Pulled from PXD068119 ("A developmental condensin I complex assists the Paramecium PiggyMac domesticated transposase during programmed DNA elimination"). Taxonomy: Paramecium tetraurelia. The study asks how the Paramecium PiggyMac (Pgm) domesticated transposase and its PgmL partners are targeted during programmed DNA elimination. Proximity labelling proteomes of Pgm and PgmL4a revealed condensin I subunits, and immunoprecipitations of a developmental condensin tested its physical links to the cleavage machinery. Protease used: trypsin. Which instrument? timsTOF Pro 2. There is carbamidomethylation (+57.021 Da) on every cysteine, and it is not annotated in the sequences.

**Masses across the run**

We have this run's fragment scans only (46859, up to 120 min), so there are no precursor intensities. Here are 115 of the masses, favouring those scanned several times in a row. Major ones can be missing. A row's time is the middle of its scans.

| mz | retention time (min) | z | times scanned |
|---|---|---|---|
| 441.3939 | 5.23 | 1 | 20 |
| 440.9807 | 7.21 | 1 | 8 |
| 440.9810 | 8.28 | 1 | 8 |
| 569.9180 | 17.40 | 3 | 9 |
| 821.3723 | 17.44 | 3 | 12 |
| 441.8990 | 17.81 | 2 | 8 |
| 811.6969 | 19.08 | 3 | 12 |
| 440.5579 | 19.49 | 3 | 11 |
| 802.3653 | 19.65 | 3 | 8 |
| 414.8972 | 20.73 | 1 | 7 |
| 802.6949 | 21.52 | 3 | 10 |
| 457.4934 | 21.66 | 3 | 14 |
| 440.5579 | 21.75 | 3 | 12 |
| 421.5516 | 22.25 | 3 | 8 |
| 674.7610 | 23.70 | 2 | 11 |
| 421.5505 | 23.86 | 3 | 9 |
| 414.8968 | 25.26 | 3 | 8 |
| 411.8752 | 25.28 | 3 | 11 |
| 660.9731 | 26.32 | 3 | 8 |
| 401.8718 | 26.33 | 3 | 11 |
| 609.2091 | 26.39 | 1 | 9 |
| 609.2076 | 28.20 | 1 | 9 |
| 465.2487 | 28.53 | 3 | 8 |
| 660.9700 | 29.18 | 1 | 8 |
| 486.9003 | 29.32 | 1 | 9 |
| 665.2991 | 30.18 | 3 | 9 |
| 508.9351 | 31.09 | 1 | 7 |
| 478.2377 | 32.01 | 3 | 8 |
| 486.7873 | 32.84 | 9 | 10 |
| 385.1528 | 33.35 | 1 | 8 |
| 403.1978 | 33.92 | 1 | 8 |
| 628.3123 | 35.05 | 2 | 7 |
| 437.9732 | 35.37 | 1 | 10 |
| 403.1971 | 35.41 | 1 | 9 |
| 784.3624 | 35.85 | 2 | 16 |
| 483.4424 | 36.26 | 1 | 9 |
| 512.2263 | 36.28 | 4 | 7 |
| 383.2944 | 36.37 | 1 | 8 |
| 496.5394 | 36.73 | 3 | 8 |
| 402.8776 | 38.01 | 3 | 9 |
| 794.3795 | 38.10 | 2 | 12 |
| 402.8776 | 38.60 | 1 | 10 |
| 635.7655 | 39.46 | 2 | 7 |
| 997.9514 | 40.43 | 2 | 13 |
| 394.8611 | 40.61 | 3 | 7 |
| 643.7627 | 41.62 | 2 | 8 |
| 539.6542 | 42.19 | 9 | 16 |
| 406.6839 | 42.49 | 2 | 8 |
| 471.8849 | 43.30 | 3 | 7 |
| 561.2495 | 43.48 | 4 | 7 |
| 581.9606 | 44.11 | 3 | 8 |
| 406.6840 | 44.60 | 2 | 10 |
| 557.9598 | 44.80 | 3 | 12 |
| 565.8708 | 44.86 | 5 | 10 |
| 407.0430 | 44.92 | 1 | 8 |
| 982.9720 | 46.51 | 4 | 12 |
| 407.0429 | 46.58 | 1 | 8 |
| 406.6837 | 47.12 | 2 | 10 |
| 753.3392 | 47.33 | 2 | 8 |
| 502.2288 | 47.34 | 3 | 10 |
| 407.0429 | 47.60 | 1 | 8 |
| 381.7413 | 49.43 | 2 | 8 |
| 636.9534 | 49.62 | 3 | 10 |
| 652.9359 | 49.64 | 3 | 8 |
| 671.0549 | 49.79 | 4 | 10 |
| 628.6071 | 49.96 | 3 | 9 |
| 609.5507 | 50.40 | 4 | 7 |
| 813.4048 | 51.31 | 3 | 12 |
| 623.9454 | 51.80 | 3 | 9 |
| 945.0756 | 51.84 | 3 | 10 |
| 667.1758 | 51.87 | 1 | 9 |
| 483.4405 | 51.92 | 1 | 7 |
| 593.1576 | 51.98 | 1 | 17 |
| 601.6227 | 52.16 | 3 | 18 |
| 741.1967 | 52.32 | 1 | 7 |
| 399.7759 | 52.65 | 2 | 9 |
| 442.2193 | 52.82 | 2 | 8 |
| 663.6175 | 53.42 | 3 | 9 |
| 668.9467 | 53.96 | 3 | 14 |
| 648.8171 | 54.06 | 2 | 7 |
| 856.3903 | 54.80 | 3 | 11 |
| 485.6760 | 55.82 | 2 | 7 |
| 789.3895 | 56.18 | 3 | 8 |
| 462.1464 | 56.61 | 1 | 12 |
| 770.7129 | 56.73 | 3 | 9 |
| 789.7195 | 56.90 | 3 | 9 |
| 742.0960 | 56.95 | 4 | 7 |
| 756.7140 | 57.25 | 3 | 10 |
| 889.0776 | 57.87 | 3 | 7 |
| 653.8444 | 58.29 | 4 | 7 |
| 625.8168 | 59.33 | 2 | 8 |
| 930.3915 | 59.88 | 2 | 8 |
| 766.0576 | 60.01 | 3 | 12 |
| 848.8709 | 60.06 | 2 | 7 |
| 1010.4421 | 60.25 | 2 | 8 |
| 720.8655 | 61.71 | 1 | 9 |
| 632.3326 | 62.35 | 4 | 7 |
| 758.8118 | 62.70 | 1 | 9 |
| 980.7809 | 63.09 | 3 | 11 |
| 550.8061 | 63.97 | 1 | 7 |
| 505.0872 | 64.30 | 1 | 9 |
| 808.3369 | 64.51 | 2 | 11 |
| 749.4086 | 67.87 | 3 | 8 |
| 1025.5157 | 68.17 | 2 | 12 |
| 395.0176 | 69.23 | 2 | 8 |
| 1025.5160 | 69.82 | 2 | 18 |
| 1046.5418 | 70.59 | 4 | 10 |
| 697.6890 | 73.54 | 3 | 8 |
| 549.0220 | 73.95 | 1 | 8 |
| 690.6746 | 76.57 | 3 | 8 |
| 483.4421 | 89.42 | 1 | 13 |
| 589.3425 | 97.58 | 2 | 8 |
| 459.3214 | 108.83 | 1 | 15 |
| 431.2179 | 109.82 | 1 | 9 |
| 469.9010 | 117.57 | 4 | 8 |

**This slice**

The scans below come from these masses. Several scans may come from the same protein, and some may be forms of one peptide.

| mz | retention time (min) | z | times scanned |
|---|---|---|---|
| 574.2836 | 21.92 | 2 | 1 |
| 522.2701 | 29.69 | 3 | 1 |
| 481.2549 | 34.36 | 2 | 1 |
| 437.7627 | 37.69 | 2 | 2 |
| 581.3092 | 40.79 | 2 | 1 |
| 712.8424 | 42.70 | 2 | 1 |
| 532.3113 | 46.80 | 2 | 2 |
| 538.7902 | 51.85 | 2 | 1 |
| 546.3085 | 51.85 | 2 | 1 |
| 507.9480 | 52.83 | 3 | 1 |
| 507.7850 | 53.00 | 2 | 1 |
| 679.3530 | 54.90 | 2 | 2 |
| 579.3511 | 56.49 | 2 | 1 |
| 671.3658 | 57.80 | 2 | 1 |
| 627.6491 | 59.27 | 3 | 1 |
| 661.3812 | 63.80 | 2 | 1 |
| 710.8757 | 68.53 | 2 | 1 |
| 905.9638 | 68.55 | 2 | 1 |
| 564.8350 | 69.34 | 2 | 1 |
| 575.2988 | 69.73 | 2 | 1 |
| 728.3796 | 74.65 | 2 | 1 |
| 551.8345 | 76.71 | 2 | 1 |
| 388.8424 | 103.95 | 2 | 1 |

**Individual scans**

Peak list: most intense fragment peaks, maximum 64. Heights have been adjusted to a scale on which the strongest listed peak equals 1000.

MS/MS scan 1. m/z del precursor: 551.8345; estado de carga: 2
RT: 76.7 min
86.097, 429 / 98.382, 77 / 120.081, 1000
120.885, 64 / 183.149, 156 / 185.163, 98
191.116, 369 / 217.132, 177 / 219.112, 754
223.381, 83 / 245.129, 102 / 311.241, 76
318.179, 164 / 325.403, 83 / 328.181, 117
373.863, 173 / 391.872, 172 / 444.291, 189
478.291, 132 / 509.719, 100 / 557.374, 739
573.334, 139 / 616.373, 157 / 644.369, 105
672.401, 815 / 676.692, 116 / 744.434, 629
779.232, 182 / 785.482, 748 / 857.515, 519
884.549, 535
First choice: FAVLDIGLVR
Est. probability: 99%
Next best: nothing close
Assignments: 444.291 y4 | 557.374 y5 | 672.401 y6 | 785.482 y7 | 884.549 y8 | 219.112 b2 | 318.179 b3 | 191.116 a2 | 86.097 imm(L/I) | 120.081 imm(F)

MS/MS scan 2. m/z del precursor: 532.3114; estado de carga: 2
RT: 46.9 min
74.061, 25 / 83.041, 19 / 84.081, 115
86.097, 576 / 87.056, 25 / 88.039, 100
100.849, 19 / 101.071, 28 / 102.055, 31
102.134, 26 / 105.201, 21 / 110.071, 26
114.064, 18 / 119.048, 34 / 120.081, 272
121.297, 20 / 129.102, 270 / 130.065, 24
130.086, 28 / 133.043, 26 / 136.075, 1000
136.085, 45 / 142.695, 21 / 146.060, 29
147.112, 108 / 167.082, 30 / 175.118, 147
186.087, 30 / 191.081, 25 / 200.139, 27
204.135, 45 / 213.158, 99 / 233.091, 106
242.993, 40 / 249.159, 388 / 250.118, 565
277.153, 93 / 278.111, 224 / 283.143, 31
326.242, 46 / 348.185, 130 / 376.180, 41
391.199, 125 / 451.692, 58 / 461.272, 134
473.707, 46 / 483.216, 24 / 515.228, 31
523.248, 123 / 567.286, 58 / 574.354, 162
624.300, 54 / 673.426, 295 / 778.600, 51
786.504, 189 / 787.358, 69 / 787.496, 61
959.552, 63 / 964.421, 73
First choice: NYIVIISNK
Est. probability: 98%
Next best: nothing close
Assignments: 147.112 y1 | 348.185 y3 | 461.272 y4 | 574.354 y5 | 673.426 y6 | 786.504 y7 | 278.111 b2 | 391.199 b3 | 129.102 y1-H2O | 130.086 y1-NH3 | 87.056 a1 | 250.118 a2 | 213.158 int. IV | 249.159 int. YI-CO | 277.153 int. YI | 326.242 int. IVI | 84.081 imm(K-NH3) | 86.097 imm(L/I) | 136.075 imm(Y)

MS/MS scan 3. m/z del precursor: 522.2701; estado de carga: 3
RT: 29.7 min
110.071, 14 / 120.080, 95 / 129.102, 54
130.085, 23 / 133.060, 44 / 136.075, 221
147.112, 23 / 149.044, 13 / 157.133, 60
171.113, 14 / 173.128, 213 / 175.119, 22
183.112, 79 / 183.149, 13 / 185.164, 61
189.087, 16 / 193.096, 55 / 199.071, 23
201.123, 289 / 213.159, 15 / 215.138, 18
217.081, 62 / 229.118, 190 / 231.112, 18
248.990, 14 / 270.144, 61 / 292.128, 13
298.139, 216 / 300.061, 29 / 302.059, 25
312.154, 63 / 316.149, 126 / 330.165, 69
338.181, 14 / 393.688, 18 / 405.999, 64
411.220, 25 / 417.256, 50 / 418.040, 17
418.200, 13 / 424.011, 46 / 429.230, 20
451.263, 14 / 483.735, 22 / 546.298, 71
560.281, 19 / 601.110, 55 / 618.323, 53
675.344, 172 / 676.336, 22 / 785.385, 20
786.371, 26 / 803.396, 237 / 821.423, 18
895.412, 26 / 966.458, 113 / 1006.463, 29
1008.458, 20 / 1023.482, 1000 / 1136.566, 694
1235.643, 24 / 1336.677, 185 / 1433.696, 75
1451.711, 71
First choice: IDTVIGYQEENRK
Est. probability: 99%
Next best: nothing close
Assignments: 147.112 y1 | 417.256 y3 | 546.298 y4 | 675.344 y5 | 803.396 y6 | 966.458 y7 | 483.735 y7++ | 1023.482 y8 | 1136.566 y9 | 1235.643 y10 | 618.323 y10++ | 1336.677 y11 | 1451.711 y12 | 229.118 b2 | 330.165 b3 | 429.230 b4 | 129.102 y1-H2O | 130.085 y1-NH3 | 785.385 y6-H2O | 786.371 y6-NH3 | 393.688 y6-NH3++ | 1006.463 y8-NH3 | 560.281 y9-NH3++ | 1433.696 y12-H2O | 312.154 b3-H2O | 411.220 b4-H2O | 201.123 a2 | 171.113 int. IG | 185.164 int. VI-CO | 189.087 int. DT-CO | 199.071 int. DT-H2O | 213.159 int. VI | 217.081 int. DT | 292.128 int. YQ | 298.139 int. DTV-H2O | 316.149 int. DTV | 136.075 imm(Y)

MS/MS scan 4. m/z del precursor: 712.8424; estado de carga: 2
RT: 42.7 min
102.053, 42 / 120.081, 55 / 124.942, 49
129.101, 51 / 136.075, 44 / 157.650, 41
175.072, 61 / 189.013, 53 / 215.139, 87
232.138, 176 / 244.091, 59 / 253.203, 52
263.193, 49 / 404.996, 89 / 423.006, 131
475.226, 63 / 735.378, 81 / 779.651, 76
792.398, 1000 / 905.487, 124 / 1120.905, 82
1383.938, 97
First choice: SSSSGNIGFLQDGR
Est. probability: 90%
Next best: nothing close
Assignments: 232.138 y2 | 475.226 y4 | 735.378 y6 | 792.398 y7 | 905.487 y8 | 175.072 b2 | 244.091 b3-H2O | 120.081 imm(F)

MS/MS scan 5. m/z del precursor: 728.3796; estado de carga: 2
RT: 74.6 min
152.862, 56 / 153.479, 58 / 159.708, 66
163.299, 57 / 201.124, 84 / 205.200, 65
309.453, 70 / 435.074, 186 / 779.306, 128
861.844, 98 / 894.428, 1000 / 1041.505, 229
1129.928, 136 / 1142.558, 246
First choice: LSITFPENYPFK
Est. probability: 90%
Next best: nothing close
Assignments: 894.428 y7 | 1041.505 y8 | 1142.558 y9 | 201.124 b2

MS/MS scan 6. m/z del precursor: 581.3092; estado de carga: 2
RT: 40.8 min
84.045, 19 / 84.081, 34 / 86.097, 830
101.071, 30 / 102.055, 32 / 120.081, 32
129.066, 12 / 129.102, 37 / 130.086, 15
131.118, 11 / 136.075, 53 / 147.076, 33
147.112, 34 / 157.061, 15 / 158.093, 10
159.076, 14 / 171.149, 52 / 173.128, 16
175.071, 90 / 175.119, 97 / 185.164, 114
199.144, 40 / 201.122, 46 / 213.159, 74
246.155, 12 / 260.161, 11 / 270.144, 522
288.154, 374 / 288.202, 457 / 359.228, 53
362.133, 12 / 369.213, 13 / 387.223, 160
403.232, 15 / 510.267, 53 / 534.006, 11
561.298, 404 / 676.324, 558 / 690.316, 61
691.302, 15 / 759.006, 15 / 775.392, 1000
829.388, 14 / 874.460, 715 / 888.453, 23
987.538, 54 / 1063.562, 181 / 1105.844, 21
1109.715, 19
First choice: SSIVVDGTDIR
Est. probability: 99%
Next best: nothing close
Assignments: 175.119 y1 | 288.202 y2 | 403.232 y3 | 561.298 y5 | 676.324 y6 | 775.392 y7 | 874.460 y8 | 987.538 y9 | 175.071 b2 | 288.154 b3 | 387.223 b4 | 158.093 y1-NH3 | 157.061 b2-H2O | 270.144 b3-H2O | 369.213 b4-H2O | 147.076 a2 | 260.161 a3 | 359.228 a4 | 159.076 int. GT | 171.149 int. VV-CO | 173.128 int. SI-CO | 185.164 int. IV-CO | 199.144 int. VV | 201.122 int. SI | 213.159 int. IV | 86.097 imm(L/I)

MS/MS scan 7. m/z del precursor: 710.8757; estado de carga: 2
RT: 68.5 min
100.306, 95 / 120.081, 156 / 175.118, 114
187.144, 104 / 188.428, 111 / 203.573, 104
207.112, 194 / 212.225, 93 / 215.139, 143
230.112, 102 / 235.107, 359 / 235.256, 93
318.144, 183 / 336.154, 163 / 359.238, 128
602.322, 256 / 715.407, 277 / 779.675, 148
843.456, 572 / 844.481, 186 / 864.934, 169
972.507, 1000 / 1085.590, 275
First choice: SFTLEQIQDIAR
Est. probability: 99%
Next best: nothing close
Assignments: 175.118 y1 | 359.238 y3 | 602.322 y5 | 715.407 y6 | 972.507 y8 | 1085.590 y9 | 235.107 b2 | 336.154 b3 | 318.144 b3-H2O | 207.112 a2 | 187.144 int. TL-CO | 215.139 int. TL | 120.081 imm(F)

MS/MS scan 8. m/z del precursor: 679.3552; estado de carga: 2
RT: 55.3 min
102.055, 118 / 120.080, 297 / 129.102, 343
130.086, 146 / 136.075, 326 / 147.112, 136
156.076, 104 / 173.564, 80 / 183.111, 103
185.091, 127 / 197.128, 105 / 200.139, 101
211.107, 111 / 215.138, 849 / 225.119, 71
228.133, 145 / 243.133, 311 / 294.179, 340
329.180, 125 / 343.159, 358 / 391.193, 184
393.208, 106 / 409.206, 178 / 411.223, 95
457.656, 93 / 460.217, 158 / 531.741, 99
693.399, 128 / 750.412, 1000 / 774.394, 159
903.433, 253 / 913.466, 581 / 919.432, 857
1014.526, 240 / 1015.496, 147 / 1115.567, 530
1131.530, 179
First choice: ELTTYGASQIFK
Est. probability: 99%
Next best: nothing close
Assignments: 147.112 y1 | 294.179 y2 | 750.412 y7 | 913.466 y8 | 1014.526 y9 | 1115.567 y10 | 243.133 b2 | 129.102 y1-H2O | 130.086 y1-NH3 | 225.119 b2-H2O | 102.055 a1 | 215.138 a2 | 329.180 int. SQI | 120.080 imm(F) | 136.075 imm(Y)

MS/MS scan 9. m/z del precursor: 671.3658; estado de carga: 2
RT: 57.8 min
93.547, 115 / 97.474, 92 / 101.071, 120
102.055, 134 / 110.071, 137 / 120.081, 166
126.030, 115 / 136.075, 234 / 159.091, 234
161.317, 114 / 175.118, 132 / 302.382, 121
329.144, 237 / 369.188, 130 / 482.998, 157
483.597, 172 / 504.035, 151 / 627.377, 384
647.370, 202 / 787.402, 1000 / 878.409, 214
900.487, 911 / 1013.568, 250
First choice: AEQLLCPEIIR
Est. probability: 99%
Next best: nothing close
Assignments: 175.118 y1 | 627.377 y5 | 787.402 y6 | 900.487 y7 | 1013.568 y8 | 329.144 b3 | 101.071 imm(Q) | 102.055 imm(E)

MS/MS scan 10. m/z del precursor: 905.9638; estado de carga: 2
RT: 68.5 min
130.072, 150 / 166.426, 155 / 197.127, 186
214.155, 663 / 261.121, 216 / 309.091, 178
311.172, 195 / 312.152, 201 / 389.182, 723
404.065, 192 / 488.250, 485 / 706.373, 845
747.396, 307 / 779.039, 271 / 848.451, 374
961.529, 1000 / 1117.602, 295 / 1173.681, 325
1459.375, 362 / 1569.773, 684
First choice: QISSDYGVLTDSGLSLR
Est. probability: 90%
Next best: nothing close
Assignments: 747.396 y7 | 848.451 y8 | 961.529 y9 | 1117.602 y11 | 1569.773 y15 | 311.172 b3-H2O | 312.152 b3-NH3 | 214.155 a2

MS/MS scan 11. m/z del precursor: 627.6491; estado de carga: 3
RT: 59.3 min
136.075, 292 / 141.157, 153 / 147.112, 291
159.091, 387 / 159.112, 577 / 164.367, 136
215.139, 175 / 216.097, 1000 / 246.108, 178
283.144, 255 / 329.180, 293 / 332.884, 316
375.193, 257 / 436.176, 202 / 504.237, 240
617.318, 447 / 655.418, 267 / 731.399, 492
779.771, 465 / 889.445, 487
First choice: SQIQSLFSTGSQLENNK
Est. probability: 90%
Next best: nothing close
Assignments: 147.112 y1 | 375.193 y3 | 504.237 y4 | 617.318 y5 | 889.445 y8 | 216.097 b2 | 329.180 b3 | 246.108 int. STG

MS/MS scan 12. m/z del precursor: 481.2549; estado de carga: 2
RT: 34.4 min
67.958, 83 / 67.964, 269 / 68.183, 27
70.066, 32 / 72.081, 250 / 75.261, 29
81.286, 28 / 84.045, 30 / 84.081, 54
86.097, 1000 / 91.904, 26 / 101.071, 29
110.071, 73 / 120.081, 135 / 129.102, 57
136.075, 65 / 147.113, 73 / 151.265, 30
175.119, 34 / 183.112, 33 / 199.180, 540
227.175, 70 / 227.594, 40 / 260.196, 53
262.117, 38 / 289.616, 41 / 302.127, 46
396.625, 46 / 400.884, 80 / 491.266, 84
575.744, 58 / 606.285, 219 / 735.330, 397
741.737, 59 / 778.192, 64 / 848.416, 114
First choice: LLEDACIK
Est. probability: 99%
Next best: nothing close
Assignments: 147.113 y1 | 260.196 y2 | 491.266 y4 | 606.285 y5 | 735.330 y6 | 848.416 y7 | 227.175 b2 | 129.102 y1-H2O | 199.180 a2 | 84.045 imm(E-H2O) | 84.081 imm(K-NH3) | 86.097 imm(L/I)

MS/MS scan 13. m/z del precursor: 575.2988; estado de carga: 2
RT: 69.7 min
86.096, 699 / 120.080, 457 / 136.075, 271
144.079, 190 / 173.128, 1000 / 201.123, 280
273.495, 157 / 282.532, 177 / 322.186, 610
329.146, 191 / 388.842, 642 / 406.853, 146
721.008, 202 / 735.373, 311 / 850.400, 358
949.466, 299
First choice: SIVDALNDFR
Est. probability: 90%
Next best: nothing close
Assignments: 322.186 y2 | 735.373 y6 | 850.400 y7 | 949.466 y8 | 201.123 b2 | 173.128 a2 | 86.096 imm(L/I) | 120.080 imm(F)

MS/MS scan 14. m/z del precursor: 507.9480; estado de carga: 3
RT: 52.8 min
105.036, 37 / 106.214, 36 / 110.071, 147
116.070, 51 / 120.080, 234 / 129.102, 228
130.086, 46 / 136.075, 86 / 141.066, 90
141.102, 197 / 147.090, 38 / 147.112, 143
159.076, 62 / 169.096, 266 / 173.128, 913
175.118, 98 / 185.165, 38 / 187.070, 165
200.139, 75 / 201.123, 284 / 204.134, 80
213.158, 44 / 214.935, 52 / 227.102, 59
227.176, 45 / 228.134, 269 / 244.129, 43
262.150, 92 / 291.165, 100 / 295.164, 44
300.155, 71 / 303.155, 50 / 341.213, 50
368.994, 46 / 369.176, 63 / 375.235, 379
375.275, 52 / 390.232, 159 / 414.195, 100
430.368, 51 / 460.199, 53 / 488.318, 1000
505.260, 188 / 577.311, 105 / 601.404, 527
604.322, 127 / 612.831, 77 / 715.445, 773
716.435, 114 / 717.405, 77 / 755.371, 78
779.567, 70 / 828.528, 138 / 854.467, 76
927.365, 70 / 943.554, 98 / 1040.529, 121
First choice: SLPALGEHLVDVSGK
Est. probability: 99%
Next best: nothing close
Assignments: 147.112 y1 | 204.134 y2 | 291.165 y3 | 390.232 y4 | 505.260 y5 | 604.322 y6 | 717.405 y7 | 854.467 y8 | 1040.529 y10 | 577.311 y11++ | 612.831 y12++ | 201.123 b2 | 129.102 y1-H2O | 130.086 y1-NH3 | 244.129 y5-H2O++ | 173.128 a2 | 110.071 imm(H)
Probably co-isolated: ADLNIIISR, charge 2, m/z 507.80; its peaks: 175.118 y1 | 187.070 b2 | 262.150 y2 | 300.155 b3 | 375.235 y3 | 414.195 b4 | 488.318 y4 | 601.404 y5 | 715.445 y6 | 828.528 y7 | 943.554 y8

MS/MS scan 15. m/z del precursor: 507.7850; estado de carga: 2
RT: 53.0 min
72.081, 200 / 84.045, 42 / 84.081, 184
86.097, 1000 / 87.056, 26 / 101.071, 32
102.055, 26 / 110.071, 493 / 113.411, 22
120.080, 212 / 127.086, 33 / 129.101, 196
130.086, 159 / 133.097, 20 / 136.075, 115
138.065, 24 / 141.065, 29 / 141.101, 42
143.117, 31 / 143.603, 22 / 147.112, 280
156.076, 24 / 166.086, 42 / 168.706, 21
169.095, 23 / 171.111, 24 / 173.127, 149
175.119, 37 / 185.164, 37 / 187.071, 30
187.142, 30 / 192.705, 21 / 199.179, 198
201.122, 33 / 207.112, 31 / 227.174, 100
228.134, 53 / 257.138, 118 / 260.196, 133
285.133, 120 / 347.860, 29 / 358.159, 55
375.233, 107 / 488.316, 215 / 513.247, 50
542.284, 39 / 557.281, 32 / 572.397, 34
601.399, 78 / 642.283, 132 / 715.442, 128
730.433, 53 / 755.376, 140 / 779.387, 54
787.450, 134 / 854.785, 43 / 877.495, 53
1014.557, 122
First choice: HFIDELLK
Est. probability: 99%
Next best: nothing close
Assignments: 147.112 y1 | 260.196 y2 | 730.433 y6 | 877.495 y7 | 285.133 b2 | 513.247 b4 | 642.283 b5 | 755.376 b6 | 129.101 y1-H2O | 130.086 y1-NH3 | 257.138 a2 | 1014.557 precursor | 199.179 int. LL-CO | 227.174 int. LL | 358.159 int. IDE | 84.045 imm(E-H2O) | 84.081 imm(K-NH3) | 86.097 imm(L/I) | 102.055 imm(E) | 110.071 imm(H) | 120.080 imm(F)
Probably co-isolated: ADLNIIISR, charge 2, m/z 507.80; its peaks: 175.119 y1 | 187.071 b2 | 375.233 y3 | 488.316 y4 | 601.399 y5 | 715.442 y6

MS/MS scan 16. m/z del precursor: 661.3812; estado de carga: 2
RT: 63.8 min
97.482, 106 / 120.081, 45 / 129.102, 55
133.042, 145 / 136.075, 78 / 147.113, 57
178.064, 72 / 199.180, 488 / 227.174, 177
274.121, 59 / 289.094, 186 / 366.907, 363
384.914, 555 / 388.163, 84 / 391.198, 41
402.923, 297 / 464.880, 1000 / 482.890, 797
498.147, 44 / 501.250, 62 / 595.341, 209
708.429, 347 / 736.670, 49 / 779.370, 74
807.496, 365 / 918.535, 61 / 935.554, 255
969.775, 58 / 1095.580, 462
First choice: IICQVIYATLK
Est. probability: 99%
Next best: nothing close
Assignments: 147.113 y1 | 595.341 y5 | 708.429 y6 | 807.496 y7 | 935.554 y8 | 1095.580 y9 | 227.174 b2 | 129.102 y1-H2O | 918.535 y8-NH3 | 199.180 a2 | 388.163 int. CQV | 501.250 int. ICQV | 133.042 imm(C(cam)) | 136.075 imm(Y)

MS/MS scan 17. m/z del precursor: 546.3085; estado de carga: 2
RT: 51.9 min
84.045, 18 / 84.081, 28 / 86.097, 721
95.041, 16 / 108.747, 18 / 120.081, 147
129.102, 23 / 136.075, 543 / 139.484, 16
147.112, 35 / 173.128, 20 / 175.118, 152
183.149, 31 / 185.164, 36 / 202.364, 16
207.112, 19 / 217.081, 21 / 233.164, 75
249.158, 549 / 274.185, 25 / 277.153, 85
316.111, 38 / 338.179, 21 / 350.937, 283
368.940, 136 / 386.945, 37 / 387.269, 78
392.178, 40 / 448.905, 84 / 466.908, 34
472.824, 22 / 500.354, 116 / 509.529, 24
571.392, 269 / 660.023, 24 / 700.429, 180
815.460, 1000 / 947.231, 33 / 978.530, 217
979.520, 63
First choice: LYDEAILVR
Est. probability: 99%
Next best: nothing close
Assignments: 175.118 y1 | 274.185 y2 | 387.269 y3 | 500.354 y4 | 571.392 y5 | 700.429 y6 | 815.460 y7 | 978.530 y8 | 277.153 b2 | 392.178 b3 | 249.158 a2 | 316.111 int. DEA | 84.045 imm(E-H2O) | 86.097 imm(L/I) | 136.075 imm(Y)

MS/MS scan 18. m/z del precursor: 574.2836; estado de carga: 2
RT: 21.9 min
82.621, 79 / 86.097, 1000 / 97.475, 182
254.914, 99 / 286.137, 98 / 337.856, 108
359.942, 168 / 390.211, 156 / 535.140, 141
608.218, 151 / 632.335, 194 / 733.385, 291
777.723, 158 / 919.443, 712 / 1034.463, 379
First choice: IDGETEIQSR
Est. probability: 99%
Next best: nothing close
Assignments: 390.211 y3 | 632.335 y5 | 733.385 y6 | 919.443 y8 | 1034.463 y9 | 286.137 b3 | 86.097 imm(L/I)

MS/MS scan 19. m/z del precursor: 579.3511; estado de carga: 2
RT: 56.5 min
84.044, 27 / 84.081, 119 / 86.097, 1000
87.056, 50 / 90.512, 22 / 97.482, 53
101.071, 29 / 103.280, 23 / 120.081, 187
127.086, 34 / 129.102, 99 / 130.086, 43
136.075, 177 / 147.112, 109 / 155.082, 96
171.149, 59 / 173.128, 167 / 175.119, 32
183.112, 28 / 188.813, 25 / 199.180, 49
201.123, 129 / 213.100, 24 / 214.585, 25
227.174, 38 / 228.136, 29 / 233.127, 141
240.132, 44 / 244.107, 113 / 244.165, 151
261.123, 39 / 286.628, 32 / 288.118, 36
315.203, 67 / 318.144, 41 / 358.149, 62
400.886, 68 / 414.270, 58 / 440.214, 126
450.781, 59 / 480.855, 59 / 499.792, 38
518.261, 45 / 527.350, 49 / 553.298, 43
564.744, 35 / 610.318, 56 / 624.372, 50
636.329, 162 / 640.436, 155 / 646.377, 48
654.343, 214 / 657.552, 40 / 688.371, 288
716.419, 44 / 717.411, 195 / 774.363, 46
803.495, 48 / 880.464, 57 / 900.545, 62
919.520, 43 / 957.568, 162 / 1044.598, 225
First choice: ISGPYLIVAPK
Est. probability: 99%
Next best: nothing close
Assignments: 147.112 y1 | 244.165 y2 | 315.203 y3 | 414.270 y4 | 527.350 y5 | 640.436 y6 | 803.495 y7 | 900.545 y8 | 450.781 y8++ | 957.568 y9 | 1044.598 y10 | 201.123 b2 | 518.261 b5 | 129.102 y1-H2O | 130.086 y1-NH3 | 183.112 b2-H2O | 240.132 b3-H2O | 173.128 a2 | 127.086 int. GP-CO | 155.082 int. GP | 199.180 int. LI-CO | 227.174 int. LI | 233.127 int. PY-CO | 261.123 int. PY | 318.144 int. GPY | 84.081 imm(K-NH3) | 86.097 imm(L/I) | 136.075 imm(Y)

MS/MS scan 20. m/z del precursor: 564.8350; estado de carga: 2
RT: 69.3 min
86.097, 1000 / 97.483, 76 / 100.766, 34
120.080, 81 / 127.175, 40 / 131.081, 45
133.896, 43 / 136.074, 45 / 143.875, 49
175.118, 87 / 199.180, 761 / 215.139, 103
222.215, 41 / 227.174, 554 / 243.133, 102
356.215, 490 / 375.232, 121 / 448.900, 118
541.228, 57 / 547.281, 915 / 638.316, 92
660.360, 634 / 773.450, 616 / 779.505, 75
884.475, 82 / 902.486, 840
First choice: LLELIGDSLR
Est. probability: 99%
Next best: nothing close
Assignments: 175.118 y1 | 375.232 y3 | 547.281 y5 | 660.360 y6 | 773.450 y7 | 902.486 y8 | 227.174 b2 | 356.215 b3 | 884.475 y8-H2O | 199.180 a2 | 215.139 int. LE-CO | 243.133 int. LE | 86.097 imm(L/I)

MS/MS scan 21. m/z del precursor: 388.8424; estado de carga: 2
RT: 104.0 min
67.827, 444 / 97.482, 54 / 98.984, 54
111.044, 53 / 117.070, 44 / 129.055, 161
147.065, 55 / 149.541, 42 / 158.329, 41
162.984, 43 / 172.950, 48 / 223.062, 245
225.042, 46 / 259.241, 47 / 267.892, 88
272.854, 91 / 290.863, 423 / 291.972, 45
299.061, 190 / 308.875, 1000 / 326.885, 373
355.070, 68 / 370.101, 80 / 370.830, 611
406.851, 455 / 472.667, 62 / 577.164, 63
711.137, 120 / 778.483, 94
First choice: unidentified

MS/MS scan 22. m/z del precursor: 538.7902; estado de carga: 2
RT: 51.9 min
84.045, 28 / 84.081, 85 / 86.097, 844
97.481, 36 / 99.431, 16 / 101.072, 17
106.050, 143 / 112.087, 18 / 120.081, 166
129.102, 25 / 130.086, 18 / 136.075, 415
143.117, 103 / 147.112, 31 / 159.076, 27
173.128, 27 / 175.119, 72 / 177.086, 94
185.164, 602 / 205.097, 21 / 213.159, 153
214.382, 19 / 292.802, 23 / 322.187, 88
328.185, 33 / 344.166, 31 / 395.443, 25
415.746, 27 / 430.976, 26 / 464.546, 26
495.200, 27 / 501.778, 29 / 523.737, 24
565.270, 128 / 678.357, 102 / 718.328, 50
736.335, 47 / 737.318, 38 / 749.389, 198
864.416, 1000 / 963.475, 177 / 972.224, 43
First choice: IVDALNEFR
Est. probability: 99%
Next best: nothing close
Assignments: 175.119 y1 | 322.187 y2 | 565.270 y4 | 678.357 y5 | 749.389 y6 | 864.416 y7 | 963.475 y8 | 213.159 b2 | 328.185 b3 | 185.164 a2 | 84.045 imm(E-H2O) | 86.097 imm(L/I) | 112.087 imm(R-NH3) | 120.081 imm(F)

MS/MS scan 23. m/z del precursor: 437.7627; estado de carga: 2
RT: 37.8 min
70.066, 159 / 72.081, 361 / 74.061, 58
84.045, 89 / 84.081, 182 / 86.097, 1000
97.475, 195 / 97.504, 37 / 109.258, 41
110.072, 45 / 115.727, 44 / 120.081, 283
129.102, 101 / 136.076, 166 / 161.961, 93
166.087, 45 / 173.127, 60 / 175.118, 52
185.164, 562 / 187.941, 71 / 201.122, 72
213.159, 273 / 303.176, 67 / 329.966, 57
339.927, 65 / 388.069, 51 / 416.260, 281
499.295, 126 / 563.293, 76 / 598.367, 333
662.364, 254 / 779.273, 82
First choice: LVVM[Oxidation]LAGR
Est. probability: 99%
Next best: nothing close
Assignments: 175.118 y1 | 303.176 y3 | 416.260 y4 | 563.293 y5 | 662.364 y6 | 213.159 b2 | 499.295 y5-CH4SO | 598.367 y6-CH4SO | 185.164 a2 | 72.081 imm(V) | 86.097 imm(L/I)

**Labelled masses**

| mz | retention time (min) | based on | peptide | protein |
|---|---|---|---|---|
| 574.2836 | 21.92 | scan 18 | IDGETEIQSR | Uncharacterized protein (A0C090) |
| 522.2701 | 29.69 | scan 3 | IDTVIGYQEENRK | Uncharacterized protein (A0CEV1) |
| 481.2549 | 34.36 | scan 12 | LLEDACIK | SF-assemblin (A0DAA0) |
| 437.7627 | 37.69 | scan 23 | LVVM[Oxidation]LAGR | a variant or close relative of 60S ribosomal protein L27 (A0C4W1) |
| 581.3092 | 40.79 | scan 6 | SSIVVDGTDIR | Fumarylacetoacetase (A0BKF7) |
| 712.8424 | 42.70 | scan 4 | SSSSGNIGFLQDGR | Chromosome undetermined scaffold_1, whole genome shotgun sequence (Q6BGI0) |
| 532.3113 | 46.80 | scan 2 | NYIVIISNK | Chromosome undetermined scaffold_1, whole genome shotgun sequence (Q6BGI0) |
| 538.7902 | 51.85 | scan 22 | IVDALNEFR | a variant or close relative of Uncharacterized protein (A0CEV1) |
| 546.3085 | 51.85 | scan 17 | LYDEAILVR | Uncharacterized protein (A0CEV1) |
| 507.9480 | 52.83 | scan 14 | SLPALGEHLVDVSGK | Uncharacterized protein (A0C090) |
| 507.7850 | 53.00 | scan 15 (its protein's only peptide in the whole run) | HFIDELLK | GSPATT00030171001 (or a close relative) (rests on one peptide) |
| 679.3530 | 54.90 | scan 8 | ELTTYGASQIFK | Uncharacterized protein (A0C090) |
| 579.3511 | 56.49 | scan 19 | ISGPYLIVAPK | Uncharacterized protein (A0C090) |
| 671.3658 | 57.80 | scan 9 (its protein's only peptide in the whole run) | AEQLLCPEIIR | acyl-CoA oxidase (A0ECH9) (rests on one peptide) |
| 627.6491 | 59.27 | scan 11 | SQIQSLFSTGSQLENNK | Fumarylacetoacetase (A0BKF7) |
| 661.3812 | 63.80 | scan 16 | IICQVIYATLK | Chromosome undetermined scaffold_20, whole genome shotgun sequence (A0CLN5) |
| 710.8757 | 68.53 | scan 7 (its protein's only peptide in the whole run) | SFTLEQIQDIAR | Protein kinase domain-containing protein (A0CA86) (rests on one peptide) |
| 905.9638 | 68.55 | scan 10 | QISSDYGVLTDSGLSLR | thioredoxin-dependent peroxiredoxin (A0C8B6) |
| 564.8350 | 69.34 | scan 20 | LLELIGDSLR | TPL/SMU1 LisH-like dimerisation domain-containing protein (A0CG36) |
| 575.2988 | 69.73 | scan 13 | SIVDALNDFR | Uncharacterized protein (A0CEV1) |
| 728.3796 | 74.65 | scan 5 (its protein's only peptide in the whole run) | LSITFPENYPFK | UBC core domain-containing protein (A0D4V6) (rests on one peptide) |
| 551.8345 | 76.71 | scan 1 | FAVLDIGLVR | Chromosome undetermined scaffold_20, whole genome shotgun sequence (A0CLN5) |
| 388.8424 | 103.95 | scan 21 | unknown | - |

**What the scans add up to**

- Scans 1 and 16: 2 peptides of Chromosome undetermined scaffold_20, whole genome shotgun sequence (GSPATT00008251001, A0CLN5). These scans cover residues 60-70 and 144-153 of its 313 residues.
- Scans 2 and 4: 2 peptides of Chromosome undetermined scaffold_1, whole genome shotgun sequence (GSPATT00000512001, Q6BGI0). These scans cover residues 367-375 and 928-941 of its 1124 residues.
- Scans 3, 13, 17 and 22: 4 peptides of Uncharacterized protein (GSPATT00037757001, A0CEV1) or of its close relatives.
- Scans 6 and 11: 2 peptides of Fumarylacetoacetase (GSPATT00029655001, A0BKF7). These scans cover residues 90-106 and 170-180 of its 430 residues.
- Scans 8, 14, 18 and 19: 4 peptides of Uncharacterized protein (GSPATT00006060001, A0C090). These scans cover residues 180-190, 434-448, 493-502 and 617-628 of its 654 residues.